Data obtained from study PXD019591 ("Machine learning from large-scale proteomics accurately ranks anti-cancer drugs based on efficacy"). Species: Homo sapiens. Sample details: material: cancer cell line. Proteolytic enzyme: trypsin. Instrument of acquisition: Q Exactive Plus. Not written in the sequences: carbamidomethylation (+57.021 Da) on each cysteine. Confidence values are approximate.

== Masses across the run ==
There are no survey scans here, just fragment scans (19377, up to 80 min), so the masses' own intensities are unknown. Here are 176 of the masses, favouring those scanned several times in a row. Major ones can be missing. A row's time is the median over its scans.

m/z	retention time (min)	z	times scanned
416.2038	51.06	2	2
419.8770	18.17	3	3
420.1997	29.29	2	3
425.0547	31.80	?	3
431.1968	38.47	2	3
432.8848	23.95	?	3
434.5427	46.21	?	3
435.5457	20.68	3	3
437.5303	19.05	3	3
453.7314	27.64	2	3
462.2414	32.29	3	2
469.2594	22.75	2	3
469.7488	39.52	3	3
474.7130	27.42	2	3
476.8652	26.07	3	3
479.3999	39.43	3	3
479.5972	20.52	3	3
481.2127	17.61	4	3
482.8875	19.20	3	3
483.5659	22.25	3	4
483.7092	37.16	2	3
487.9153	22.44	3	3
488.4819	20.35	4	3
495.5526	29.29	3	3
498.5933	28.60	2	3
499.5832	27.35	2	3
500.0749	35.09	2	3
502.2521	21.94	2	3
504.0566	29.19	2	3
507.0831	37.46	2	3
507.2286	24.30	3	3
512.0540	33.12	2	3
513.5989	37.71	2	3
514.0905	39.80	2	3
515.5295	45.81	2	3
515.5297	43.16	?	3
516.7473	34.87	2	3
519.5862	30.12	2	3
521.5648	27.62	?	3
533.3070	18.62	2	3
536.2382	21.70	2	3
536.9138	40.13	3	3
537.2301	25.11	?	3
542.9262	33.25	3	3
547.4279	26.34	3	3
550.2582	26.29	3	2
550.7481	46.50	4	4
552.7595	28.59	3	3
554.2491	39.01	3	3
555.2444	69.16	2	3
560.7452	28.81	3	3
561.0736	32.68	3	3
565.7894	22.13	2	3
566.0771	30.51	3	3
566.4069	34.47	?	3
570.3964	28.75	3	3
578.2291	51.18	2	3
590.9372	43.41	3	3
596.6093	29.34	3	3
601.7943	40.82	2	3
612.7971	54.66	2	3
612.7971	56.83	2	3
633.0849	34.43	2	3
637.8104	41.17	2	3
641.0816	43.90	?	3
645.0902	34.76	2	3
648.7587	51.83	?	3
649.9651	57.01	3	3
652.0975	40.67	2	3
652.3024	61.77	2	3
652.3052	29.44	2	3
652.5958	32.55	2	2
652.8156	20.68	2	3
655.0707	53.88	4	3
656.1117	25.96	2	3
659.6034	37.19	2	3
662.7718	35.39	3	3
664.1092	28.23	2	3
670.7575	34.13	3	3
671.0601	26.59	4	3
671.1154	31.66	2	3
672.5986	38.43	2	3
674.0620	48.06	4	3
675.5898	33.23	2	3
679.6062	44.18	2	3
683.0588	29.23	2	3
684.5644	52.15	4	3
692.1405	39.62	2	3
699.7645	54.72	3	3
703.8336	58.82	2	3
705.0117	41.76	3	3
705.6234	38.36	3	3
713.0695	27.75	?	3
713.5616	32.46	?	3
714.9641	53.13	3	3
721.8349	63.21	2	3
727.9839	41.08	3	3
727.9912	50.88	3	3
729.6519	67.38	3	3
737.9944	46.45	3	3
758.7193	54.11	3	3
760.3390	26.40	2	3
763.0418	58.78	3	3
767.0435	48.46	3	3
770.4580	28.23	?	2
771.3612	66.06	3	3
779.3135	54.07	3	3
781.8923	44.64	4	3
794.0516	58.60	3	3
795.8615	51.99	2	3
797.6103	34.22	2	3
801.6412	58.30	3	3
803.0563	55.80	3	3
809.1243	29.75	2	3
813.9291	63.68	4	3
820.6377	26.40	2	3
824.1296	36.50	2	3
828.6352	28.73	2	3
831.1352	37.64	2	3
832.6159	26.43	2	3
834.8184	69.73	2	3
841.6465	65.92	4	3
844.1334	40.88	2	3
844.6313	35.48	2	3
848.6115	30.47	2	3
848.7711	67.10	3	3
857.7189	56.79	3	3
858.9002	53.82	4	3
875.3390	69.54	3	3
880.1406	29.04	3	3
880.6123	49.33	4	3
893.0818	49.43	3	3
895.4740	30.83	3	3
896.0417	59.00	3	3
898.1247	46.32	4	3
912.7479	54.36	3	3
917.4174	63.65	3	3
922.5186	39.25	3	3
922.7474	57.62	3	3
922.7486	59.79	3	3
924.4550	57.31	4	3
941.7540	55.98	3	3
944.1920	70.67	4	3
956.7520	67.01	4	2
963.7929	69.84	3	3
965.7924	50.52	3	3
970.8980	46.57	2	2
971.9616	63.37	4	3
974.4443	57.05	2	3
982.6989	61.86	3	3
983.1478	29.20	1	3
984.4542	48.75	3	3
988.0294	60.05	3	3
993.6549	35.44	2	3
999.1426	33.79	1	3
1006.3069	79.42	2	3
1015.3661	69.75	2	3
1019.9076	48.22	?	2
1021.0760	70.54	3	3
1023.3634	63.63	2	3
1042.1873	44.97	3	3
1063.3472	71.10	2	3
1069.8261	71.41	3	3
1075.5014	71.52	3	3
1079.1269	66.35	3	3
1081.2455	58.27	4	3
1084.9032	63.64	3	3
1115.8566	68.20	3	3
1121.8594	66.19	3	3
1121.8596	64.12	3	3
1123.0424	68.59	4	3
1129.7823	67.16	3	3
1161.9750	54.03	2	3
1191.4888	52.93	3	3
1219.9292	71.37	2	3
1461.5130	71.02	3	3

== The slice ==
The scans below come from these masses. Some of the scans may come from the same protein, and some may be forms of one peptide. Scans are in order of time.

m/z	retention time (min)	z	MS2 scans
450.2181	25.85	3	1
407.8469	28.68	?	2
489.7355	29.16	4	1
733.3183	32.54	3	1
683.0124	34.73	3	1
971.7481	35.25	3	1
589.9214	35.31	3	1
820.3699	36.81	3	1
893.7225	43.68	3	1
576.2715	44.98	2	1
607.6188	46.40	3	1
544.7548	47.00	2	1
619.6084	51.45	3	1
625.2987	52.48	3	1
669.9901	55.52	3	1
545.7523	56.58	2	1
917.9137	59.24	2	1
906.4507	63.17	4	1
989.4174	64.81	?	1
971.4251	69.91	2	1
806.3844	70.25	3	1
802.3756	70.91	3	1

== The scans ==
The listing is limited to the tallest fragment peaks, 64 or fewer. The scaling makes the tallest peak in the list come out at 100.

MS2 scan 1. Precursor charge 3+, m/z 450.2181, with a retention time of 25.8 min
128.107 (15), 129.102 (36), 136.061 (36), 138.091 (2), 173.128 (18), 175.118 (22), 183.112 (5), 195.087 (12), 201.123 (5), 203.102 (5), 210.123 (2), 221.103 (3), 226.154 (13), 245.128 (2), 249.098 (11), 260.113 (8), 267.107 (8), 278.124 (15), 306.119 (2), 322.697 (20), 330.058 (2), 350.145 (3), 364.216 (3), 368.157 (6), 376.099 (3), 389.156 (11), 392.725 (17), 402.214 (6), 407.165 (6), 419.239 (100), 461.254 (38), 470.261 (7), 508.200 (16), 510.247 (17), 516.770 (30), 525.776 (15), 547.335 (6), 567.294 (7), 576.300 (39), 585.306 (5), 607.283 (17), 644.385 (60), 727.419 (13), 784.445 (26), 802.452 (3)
Leading candidate: VTEHGT(ph)PKPFR
Est. probability: 99%
Marked peaks: 173.128: a2, 175.118: y1, 183.112: b2-18, 195.087: internal HG, 201.123: b2, 210.123: y3^2+, 226.154: internal PK, 245.128: internal PF, 249.098: internal EH-18, 267.107: internal EH, 322.697: y5^2+, 350.145: internal TEH-18, 364.216: y6-98^2+, 368.157: internal TEH, 376.099: internal HGT(ph), 389.156: internal T(ph)PK-18, 392.725: y7-98^2+, 402.214: y3-17, 407.165: internal T(ph)PK, 419.239: y3, 461.254: y8-98^2+, 510.247: y8^2+, 525.776: y9-98^2+, 547.335: y4, 576.300: y10-98^2+, 607.283: b6-98, 644.385: y5, 727.419: y6-98, 784.445: y7-98

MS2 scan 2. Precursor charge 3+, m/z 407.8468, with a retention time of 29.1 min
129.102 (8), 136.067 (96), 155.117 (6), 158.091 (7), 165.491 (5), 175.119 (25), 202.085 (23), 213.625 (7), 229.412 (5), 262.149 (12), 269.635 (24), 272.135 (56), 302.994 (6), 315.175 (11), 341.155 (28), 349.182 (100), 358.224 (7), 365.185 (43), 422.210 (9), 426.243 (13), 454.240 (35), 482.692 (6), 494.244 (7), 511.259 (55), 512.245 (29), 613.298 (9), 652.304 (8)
Leading candidate: RDS(ph)LGTYSSR
Est. probability: 99%
Marked peaks: 158.091: y1-17, 175.119: y1, 262.149: y2, 272.135: b2, 341.155: b3-98, 349.182: y3, 454.240: b4-98, 511.259: b5-98, 512.245: y4, 613.298: y5, 652.304: y6-18

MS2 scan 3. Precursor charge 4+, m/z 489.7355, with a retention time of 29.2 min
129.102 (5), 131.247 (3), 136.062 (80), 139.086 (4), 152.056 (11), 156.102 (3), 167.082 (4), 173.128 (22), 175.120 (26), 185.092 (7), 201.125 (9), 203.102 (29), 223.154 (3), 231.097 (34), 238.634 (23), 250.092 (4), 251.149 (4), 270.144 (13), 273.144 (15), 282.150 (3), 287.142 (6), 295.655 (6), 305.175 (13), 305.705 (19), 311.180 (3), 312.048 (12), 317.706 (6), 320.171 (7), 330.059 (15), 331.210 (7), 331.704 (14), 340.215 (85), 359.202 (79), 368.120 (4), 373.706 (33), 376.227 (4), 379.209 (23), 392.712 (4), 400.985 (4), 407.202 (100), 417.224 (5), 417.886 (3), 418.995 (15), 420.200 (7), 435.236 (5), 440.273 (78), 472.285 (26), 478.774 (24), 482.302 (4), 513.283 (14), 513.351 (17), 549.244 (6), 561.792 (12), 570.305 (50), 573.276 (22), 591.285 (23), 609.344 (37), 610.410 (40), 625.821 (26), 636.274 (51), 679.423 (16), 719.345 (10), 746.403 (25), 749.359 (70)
Leading candidate: RYSPSQNS(ph)PIHHIPSR
Est. probability: 99%
Marked peaks: 175.120: y1, 287.142: b5-18^2+, 305.175: y5^2+, 320.171: b2, 359.202: y3, 373.706: y6^2+, 379.209: a3, 407.202: b3, 435.236: internal HIPS, 472.285: y4, 478.774: y8^2+, 513.283: y9-98^2+, 570.305: y10-98^2+, 573.276: b5-18, 591.285: b5, 609.344: y5, 719.345: b6, 746.403: y6

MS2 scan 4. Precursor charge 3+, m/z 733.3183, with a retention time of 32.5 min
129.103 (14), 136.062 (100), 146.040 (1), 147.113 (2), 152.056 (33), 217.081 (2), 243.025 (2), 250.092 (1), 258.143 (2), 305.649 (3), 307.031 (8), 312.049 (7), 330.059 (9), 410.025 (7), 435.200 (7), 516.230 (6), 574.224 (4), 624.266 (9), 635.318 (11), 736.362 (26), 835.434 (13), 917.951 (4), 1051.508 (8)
Leading candidate: KSEAGHASS(ph)PDSEVTSLCQK
Est. probability: 65%
Alternatives: KSEAGHAS(ph)SPDSEVTSLCQK, probability 15%; KS(ph)EAGHASSPDSEVTSLCQK, probability 5%
Localization is not certain.
Marked peaks under the best match: 129.103: y1-18, 147.113: y1, 258.143: y2-17, 305.649: b6^2+, 435.200: y3, 574.224: b11^2+, 635.318: y5, 736.362: y6, 835.434: y7, 1051.508: y9

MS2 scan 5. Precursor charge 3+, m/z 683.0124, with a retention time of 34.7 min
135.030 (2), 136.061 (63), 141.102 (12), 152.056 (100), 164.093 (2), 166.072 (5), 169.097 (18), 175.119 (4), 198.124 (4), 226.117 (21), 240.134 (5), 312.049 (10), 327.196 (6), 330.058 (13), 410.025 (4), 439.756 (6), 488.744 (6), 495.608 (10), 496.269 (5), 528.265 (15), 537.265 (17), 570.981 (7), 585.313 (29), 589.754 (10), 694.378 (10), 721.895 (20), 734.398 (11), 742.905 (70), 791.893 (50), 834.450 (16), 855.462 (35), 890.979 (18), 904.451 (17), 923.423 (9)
Leading candidate: APAPQPPSLPDRS(ph)PRPQR
Est. probability: 90%
Marked peaks: 141.102: a2, 169.097: b2, 175.119: y1, 198.124: internal PQ-28, 226.117: internal PQ, 240.134: b3, 327.196: y5^2+, 439.756: y7-98^2+, 488.744: y7^2+, 694.378: y12-98^2+, 742.905: y13-98^2+, 791.893: y13^2+, 855.462: y15-98^2+, 890.979: y16-98^2+, 904.451: y15^2+

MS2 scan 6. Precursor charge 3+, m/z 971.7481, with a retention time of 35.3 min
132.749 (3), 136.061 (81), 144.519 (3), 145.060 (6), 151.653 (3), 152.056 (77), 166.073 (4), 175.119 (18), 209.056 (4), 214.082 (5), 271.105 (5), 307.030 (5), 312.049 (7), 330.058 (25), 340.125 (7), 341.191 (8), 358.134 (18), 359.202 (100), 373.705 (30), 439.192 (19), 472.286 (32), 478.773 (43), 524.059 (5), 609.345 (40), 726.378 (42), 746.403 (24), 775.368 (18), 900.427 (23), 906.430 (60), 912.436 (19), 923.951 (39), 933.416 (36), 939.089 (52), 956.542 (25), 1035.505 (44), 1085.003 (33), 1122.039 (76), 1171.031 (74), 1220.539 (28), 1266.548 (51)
Leading candidate: no peptide assigned

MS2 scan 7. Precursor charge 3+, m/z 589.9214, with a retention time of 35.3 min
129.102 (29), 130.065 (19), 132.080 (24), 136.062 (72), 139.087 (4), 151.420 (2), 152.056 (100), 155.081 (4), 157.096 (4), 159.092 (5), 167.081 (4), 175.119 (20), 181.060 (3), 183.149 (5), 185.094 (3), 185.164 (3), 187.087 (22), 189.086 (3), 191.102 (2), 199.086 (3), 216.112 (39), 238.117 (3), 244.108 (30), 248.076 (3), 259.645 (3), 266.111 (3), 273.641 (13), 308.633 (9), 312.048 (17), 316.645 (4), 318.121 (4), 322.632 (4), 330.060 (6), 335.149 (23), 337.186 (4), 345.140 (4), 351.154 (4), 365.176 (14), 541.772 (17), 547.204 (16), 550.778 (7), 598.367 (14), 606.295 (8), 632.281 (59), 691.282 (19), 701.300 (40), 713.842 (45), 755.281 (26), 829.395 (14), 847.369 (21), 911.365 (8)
Leading candidate: GWSQEGPVKS(ph)PAECR
Est. probability: 99%
Marked peaks: 155.081: internal GP, 159.092: imm. W, 175.119: y1, 216.112: a2, 244.108: b2, 316.645: y5^2+, 318.121: y2-17, 335.149: y2, 345.140: internal SQE, 351.154: y6-98^2+, 541.772: y10-98^2+, 606.295: y11-98^2+, 632.281: y5, 701.300: y6-98, 713.842: y13-98^2+, 829.395: y7-98

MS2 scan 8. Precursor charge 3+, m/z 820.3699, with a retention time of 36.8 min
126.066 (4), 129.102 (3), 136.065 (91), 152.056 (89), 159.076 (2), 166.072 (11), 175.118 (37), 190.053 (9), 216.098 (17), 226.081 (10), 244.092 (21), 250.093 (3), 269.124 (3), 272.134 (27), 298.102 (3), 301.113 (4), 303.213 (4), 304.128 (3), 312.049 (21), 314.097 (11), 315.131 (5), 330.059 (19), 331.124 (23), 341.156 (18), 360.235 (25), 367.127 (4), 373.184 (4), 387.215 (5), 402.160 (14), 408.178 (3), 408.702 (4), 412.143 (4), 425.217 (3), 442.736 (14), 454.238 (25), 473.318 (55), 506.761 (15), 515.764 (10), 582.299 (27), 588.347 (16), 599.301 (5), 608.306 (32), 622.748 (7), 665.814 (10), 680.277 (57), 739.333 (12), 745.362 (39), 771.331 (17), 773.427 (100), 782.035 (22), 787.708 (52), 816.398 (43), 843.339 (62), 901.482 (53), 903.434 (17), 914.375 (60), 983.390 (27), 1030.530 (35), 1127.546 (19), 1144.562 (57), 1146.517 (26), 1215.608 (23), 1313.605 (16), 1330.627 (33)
Leading candidate: RDS(ph)LGAYASQDANEQGQDLGKR
Est. probability: 99%
Marked peaks: 159.076: internal AS, 175.118: y1, 216.098: internal SQ, 244.092: internal QD, 272.134: b2, 301.113: internal DAN, 303.213: y2, 315.131: internal QDA, 331.124: internal SQD, 341.156: b3-98, 360.235: y3, 373.184: b7-98^2+, 387.215: y7^2+, 402.160: internal ASQD, 408.702: b8-98^2+, 442.736: y8-17^2+, 454.238: b4-98, 473.318: y4, 506.761: y9-18^2+, 515.764: y9^2+, 582.299: b6-98, 588.347: y5, 599.301: y11-18^2+, 608.306: y11^2+, 622.748: b11^2+, 665.814: y12^2+, 680.277: b6, 745.362: b7-98, 773.427: y7, 787.708: parent-98^3+, 816.398: b8-98, 843.339: b7, 901.482: y8, 903.434: b9-98, 914.375: b8, 983.390: b9-18, 1030.530: y9, 1127.546: y10-17, 1144.562: y10, 1146.517: b11-98, 1215.608: y11, 1313.605: y12-17, 1330.627: y12

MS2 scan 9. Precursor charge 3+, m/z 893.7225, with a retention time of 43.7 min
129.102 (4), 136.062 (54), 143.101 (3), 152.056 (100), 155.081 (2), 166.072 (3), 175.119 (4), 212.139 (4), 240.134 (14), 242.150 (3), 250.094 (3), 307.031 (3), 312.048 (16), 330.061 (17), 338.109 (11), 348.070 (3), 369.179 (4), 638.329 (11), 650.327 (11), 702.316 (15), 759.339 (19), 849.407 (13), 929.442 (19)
Leading candidate: S(ph)GLEEPGKDGDGQTLAN(deam)GLGPGGDSNR
Est. probability: 55%
Marked peaks: 175.119: y1, 240.134: b3-98, 338.109: b3, 369.179: b4-98, 702.316: y7, 759.339: y8, 929.442: y10

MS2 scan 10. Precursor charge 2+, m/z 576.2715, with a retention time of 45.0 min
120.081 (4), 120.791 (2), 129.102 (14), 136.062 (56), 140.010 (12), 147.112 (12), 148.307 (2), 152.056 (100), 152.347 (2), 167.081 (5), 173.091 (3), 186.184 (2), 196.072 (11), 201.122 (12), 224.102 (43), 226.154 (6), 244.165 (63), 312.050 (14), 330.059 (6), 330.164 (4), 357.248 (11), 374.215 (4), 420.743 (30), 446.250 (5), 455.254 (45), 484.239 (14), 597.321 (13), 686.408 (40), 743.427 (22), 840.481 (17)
Leading candidate: GSS(ph)PGSLEIPK
Est. probability: 98%
Marked peaks: 129.102: y1-18, 147.112: y1, 201.122: internal SL, 226.154: y2-18, 244.165: y2, 330.164: internal SLE, 357.248: y3, 420.743: y8^2+, 455.254: y9-98^2+, 484.239: internal PGSLE, 597.321: internal PGSLEI, 686.408: y6, 743.427: y7, 840.481: y8

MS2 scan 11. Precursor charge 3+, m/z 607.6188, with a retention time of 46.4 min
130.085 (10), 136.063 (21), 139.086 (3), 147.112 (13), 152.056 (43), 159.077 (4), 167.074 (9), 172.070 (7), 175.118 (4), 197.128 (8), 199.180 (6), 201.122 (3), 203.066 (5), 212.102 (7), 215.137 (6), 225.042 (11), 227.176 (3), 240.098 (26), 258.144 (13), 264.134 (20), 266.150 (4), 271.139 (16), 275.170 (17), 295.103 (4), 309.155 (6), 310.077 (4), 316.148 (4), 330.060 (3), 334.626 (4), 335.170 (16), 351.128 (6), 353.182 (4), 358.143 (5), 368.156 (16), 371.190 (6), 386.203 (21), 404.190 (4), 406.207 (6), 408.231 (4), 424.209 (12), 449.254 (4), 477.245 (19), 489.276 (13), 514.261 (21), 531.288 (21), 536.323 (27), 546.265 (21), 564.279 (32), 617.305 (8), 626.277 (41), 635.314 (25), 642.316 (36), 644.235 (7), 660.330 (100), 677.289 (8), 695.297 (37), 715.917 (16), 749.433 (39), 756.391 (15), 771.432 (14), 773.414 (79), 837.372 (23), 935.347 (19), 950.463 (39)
Leading candidate: AAS(ph)PPASASDLIEQQQK
Est. probability: 99%
Marked peaks: 130.085: y1-17, 147.112: y1, 159.077: internal AS, 199.180: internal LI-28, 203.066: internal SD, 212.102: b3-98, 227.176: internal LI, 258.144: y2-17, 266.150: y4^2+, 275.170: y2, 309.155: b4-98, 310.077: b3, 316.148: internal SDL, 353.182: internal PPAS, 371.190: internal IEQ, 386.203: y3-17, 406.207: b5-98, 477.245: b6-98, 514.261: y4-17, 531.288: y4, 564.279: b7-98, 635.314: b8-98, 642.316: y5-18, 644.235: b7-18, 660.330: y5, 756.391: y14^2+, 773.414: y6, 837.372: b10-98, 935.347: b10, 950.463: b11-98

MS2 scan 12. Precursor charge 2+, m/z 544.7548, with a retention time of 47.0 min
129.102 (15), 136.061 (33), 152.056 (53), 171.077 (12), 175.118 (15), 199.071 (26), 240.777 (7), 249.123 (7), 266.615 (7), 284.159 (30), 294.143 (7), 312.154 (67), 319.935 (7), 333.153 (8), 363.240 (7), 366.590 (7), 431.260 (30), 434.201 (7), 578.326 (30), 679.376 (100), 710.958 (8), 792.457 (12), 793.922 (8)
Leading candidate: S(ph)EITFGQVK
Est. probability: 99%
Marked peaks: 129.102: y1-18, 199.071: b2-98, 249.123: internal TF, 312.154: b3-98, 333.153: internal FGQ, 431.260: y4, 434.201: internal TFGQ, 578.326: y5, 679.376: y6, 792.457: y7

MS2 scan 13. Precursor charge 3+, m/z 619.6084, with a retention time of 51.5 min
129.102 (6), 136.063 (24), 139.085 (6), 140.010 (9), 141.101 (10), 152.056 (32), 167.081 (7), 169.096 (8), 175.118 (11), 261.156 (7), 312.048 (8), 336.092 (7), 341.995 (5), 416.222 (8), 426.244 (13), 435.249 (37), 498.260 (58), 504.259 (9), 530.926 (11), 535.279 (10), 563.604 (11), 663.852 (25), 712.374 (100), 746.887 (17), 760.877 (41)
Leading candidate: APS(ph)PSGLMS(ph)PSRLPGSR
Est. probability: 75%
Alternatives: APS(ph)PSGLMSPS(ph)RLPGSR, probability 10%
Localization is not certain.
Marked peaks under the best match: 141.101: a2, 169.096: b2, 175.118: y1, 336.092: b3, 416.222: y4, 426.244: y8-18^2+, 435.249: y8^2+, 535.279: y10-98^2+, 663.852: y13-98^2+, 712.374: y14-98^2+

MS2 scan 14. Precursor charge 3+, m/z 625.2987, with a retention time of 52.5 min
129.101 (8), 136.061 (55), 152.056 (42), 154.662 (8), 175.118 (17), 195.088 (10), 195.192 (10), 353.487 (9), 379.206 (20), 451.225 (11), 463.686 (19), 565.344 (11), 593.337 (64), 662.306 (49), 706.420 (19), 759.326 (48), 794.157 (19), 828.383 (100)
Leading candidate: HGLATLLNQPS(ph)PMMQR
Est. probability: 90%
Marked peaks: 175.118: y1, 195.088: b2, 379.206: b4, 463.686: y7^2+, 565.344: a6, 593.337: b6, 662.306: y5, 706.420: b7, 828.383: y7-98

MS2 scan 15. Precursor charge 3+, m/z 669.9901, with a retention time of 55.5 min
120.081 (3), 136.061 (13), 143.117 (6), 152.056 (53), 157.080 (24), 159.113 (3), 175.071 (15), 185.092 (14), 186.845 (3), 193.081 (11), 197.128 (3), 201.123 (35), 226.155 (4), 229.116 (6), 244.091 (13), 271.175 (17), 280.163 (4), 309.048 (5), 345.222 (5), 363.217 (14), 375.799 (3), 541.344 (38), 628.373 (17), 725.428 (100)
Leading candidate: DLSTS(ph)PKPS(ph)PIPSPVLGR
Est. probability: 45%
Alternatives: DLS(ph)TSPKPS(ph)PIPSPVLGR, probability 20%; DLST(ph)SPKPS(ph)PIPSPVLGR, probability 10%; DLS(ph)TS(ph)PKPSPIPSPVLGR, probability 10%
Localization is not certain.
Marked peaks under the best match: 185.092: internal PS, 197.128: internal PV, 201.123: a2, 226.155: internal PK, 229.116: b2, 271.175: y5^2+, 345.222: y3, 363.217: y7^2+, 541.344: y5, 628.373: y6, 725.428: y7

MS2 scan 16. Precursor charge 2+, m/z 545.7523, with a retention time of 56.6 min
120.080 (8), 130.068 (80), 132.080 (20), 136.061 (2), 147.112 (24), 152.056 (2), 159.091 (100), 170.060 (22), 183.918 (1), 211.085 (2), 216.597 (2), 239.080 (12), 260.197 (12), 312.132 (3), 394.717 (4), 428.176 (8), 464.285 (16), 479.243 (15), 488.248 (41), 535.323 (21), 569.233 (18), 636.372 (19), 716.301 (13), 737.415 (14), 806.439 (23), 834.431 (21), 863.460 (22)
Leading candidate: WS(ph)TTAGFLK
Est. probability: 99%
Marked peaks: 120.080: imm. F, 147.112: y1, 159.091: imm. W, 260.197: y2, 464.285: y4, 535.323: y5, 636.372: y6, 737.415: y7, 806.439: y8-98

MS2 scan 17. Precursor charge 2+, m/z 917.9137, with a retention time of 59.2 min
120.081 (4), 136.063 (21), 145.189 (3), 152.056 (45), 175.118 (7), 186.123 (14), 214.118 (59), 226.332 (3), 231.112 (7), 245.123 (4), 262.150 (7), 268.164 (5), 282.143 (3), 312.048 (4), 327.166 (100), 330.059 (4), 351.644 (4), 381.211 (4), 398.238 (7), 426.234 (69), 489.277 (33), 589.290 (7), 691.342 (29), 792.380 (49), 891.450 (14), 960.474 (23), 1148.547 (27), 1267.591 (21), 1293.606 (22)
Leading candidate: (ac)-AVNVYSTS(ph)VTSDNLSR
Est. probability: 75%
Alternatives: (ac)-AVNVYS(ph)TSVTSDNLSR, probability 15%
Localization is not certain.
Marked peaks under the best match: 175.118: y1, 186.123: internal VN-28, 214.118: internal VN, 245.123: y2-17, 262.150: y2, 327.166: b3, 398.238: a4, 426.234: b4, 489.277: y4, 691.342: y6, 792.380: y7, 891.450: y8, 960.474: y9-98, 1148.547: y11-98

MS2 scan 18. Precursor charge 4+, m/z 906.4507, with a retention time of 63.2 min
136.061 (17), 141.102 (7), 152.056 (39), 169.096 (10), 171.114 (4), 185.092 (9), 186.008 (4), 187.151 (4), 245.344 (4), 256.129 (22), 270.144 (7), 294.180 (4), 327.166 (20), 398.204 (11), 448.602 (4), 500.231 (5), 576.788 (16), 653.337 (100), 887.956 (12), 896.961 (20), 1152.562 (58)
Leading candidate: no peptide assigned

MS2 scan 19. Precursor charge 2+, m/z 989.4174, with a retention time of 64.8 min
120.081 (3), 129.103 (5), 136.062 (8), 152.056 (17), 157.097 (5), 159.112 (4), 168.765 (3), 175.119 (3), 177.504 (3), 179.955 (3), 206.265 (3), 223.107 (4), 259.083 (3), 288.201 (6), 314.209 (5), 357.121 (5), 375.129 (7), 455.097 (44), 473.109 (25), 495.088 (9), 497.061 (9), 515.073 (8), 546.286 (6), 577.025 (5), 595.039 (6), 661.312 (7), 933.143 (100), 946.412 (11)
Leading candidate: GVSDSLLFDTS(ph)DDEELR
Est. probability: 45%
Alternatives: GVSDSLLFDT(ph)SDDEELR, probability 40%
Localization is not certain.
Marked peaks under the best match: 120.081: imm. F, 129.103: a2, 157.097: b2, 175.119: y1, 288.201: y2, 546.286: y4, 661.312: y5, 946.412: y8-98

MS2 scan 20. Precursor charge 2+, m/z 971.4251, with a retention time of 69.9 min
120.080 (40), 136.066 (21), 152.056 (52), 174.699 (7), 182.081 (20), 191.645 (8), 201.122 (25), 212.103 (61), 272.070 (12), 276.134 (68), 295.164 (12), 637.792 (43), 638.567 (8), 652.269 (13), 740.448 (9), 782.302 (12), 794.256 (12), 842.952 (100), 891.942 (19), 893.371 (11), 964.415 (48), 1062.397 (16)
Leading candidate: SLPS(ph)HMEEAPNVFQLY
Est. probability: 75%
Alternatives: S(ph)LPSHMEEAPNVFQLY, probability 15%
Localization is not certain.
Marked peaks under the best match: 120.080: imm. F, 182.081: y1, 201.122: b2, 295.164: y2, 637.792: b12-98^2+, 893.371: b8-98, 964.415: b9-98, 1062.397: b9

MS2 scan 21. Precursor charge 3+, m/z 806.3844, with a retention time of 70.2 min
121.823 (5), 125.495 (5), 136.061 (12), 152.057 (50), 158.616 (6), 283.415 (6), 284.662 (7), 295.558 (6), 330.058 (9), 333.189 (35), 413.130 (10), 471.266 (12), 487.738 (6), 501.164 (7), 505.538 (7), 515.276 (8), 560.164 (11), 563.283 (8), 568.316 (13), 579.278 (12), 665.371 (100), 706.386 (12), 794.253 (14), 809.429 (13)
Leading candidate: LSLS(ph)PISLAESWEDGSPPPQAR
Est. probability: 35%
Alternatives: LSLSPISLAES(ph)WEDGSPPPQAR, probability 10%; LS(ph)LSPISLAESWEDGSPPPQAR, probability 10%
Localization is not certain.
Marked peaks under the best match: 284.662: y5^2+, 333.189: y6^2+, 471.266: y4, 568.316: y5, 665.371: y6, 809.429: y8

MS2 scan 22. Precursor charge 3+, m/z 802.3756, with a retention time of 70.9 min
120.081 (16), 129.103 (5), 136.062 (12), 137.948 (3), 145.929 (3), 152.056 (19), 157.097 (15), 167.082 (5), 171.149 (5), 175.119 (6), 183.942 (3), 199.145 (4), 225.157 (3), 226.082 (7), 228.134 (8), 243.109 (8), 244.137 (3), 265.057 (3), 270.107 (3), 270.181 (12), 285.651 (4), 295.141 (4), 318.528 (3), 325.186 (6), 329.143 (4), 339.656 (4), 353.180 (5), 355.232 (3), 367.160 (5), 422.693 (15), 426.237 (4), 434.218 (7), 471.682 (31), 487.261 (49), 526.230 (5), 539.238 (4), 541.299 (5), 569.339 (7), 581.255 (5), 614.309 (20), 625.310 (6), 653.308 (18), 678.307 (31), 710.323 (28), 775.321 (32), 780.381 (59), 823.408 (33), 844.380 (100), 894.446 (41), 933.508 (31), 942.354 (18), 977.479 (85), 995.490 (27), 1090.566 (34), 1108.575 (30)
Leading candidate: (pyro)-QGAIYHGLATLLNQPS(ph)PM(ox)MQR
Est. probability: 95%
Alternatives: (pyro)-QGAIYHGLATLLNQPS(ph)PMM(ox)QR, probability 5%
Localization is not certain.
Marked peaks under the best match: 175.119: y1, 228.134: internal LN, 243.109: internal NQ, 265.057: internal PS(ph), 325.186: a4, 339.656: y5^2+, 353.180: b4, 422.693: y7-98^2+, 434.218: y3, 471.682: y7^2+, 581.255: y4, 614.309: y5-64, 625.310: a6, 653.308: b6, 678.307: y5, 710.323: b7, 823.408: b8, 844.380: y7-98, 894.446: b9, 942.354: y7, 977.479: b10-18, 995.490: b10, 1090.566: b11-18, 1108.575: b11

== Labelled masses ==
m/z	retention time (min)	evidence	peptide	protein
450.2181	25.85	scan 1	VTEHGT(ph)PKPFR	ARHGEF12 (or a close relative)
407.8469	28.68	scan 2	RDS(ph)LGTYSSR	TNKS1BP1
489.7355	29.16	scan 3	RYSPSQNS(ph)PIHHIPSR	BCLAF1
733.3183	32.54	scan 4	KSEAGHASS(ph)PDSEVTSLCQK (site uncertain)	ZCCHC8
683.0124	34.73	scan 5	APAPQPPSLPDRS(ph)PRPQR	SYNPO (or a close relative)
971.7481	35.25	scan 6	not assigned	-
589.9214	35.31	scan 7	GWSQEGPVKS(ph)PAECR	TNKS1BP1
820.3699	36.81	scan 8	RDS(ph)LGAYASQDANEQGQDLGKR	TNKS1BP1
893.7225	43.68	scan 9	S(ph)GLEEPGKDGDGQTLAN(deam)GLGPGGDSNR (uncertain)	PPFIA3, if the peptide is right
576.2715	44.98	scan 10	GSS(ph)PGSLEIPK	RALGAPA1
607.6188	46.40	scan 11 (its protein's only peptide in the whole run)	AAS(ph)PPASASDLIEQQQK	STRIP1 (rests on one peptide)
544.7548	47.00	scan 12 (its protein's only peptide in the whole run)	S(ph)EITFGQVK	MAP4K3 (rests on one peptide)
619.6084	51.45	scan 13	APS(ph)PSGLMS(ph)PSRLPGSR (site uncertain)	CAMSAP3
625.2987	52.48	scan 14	HGLATLLNQPS(ph)PMMQR	AFDN
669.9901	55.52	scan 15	DLSTS(ph)PKPS(ph)PIPSPVLGR (only a guess)	EHBP1, if the peptide is right
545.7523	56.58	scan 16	WS(ph)TTAGFLK	PARD3
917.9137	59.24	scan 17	(ac)-AVNVYSTS(ph)VTSDNLSR (site uncertain)	MAPRE1
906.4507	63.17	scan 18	not assigned	-
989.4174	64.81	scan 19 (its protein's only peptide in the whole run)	GVSDSLLFDTS(ph)DDEELR (site uncertain)	FEZ2 (rests on one peptide)
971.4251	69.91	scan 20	SLPS(ph)HMEEAPNVFQLY (site uncertain)	VPS13D
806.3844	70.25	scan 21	LSLS(ph)PISLAESWEDGSPPPQAR (only a guess)	C1orf226, if the peptide is right
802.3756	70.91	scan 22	(pyro)-QGAIYHGLATLLNQPS(ph)PM(ox)MQR (site uncertain)	AFDN

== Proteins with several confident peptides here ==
- Scans 2, 7 and 8: 3 peptides of 182 kDa tankyrase-1-binding protein (TNKS1BP1, Q9C0C2). These scans cover residues 219-233, 870-879 and 891-912 of its 1729 residues.
- Scans 14 and 22: 2 peptides of Afadin (AFDN, P55196). These scans cover residues 1092-1112 of its 1824 residues.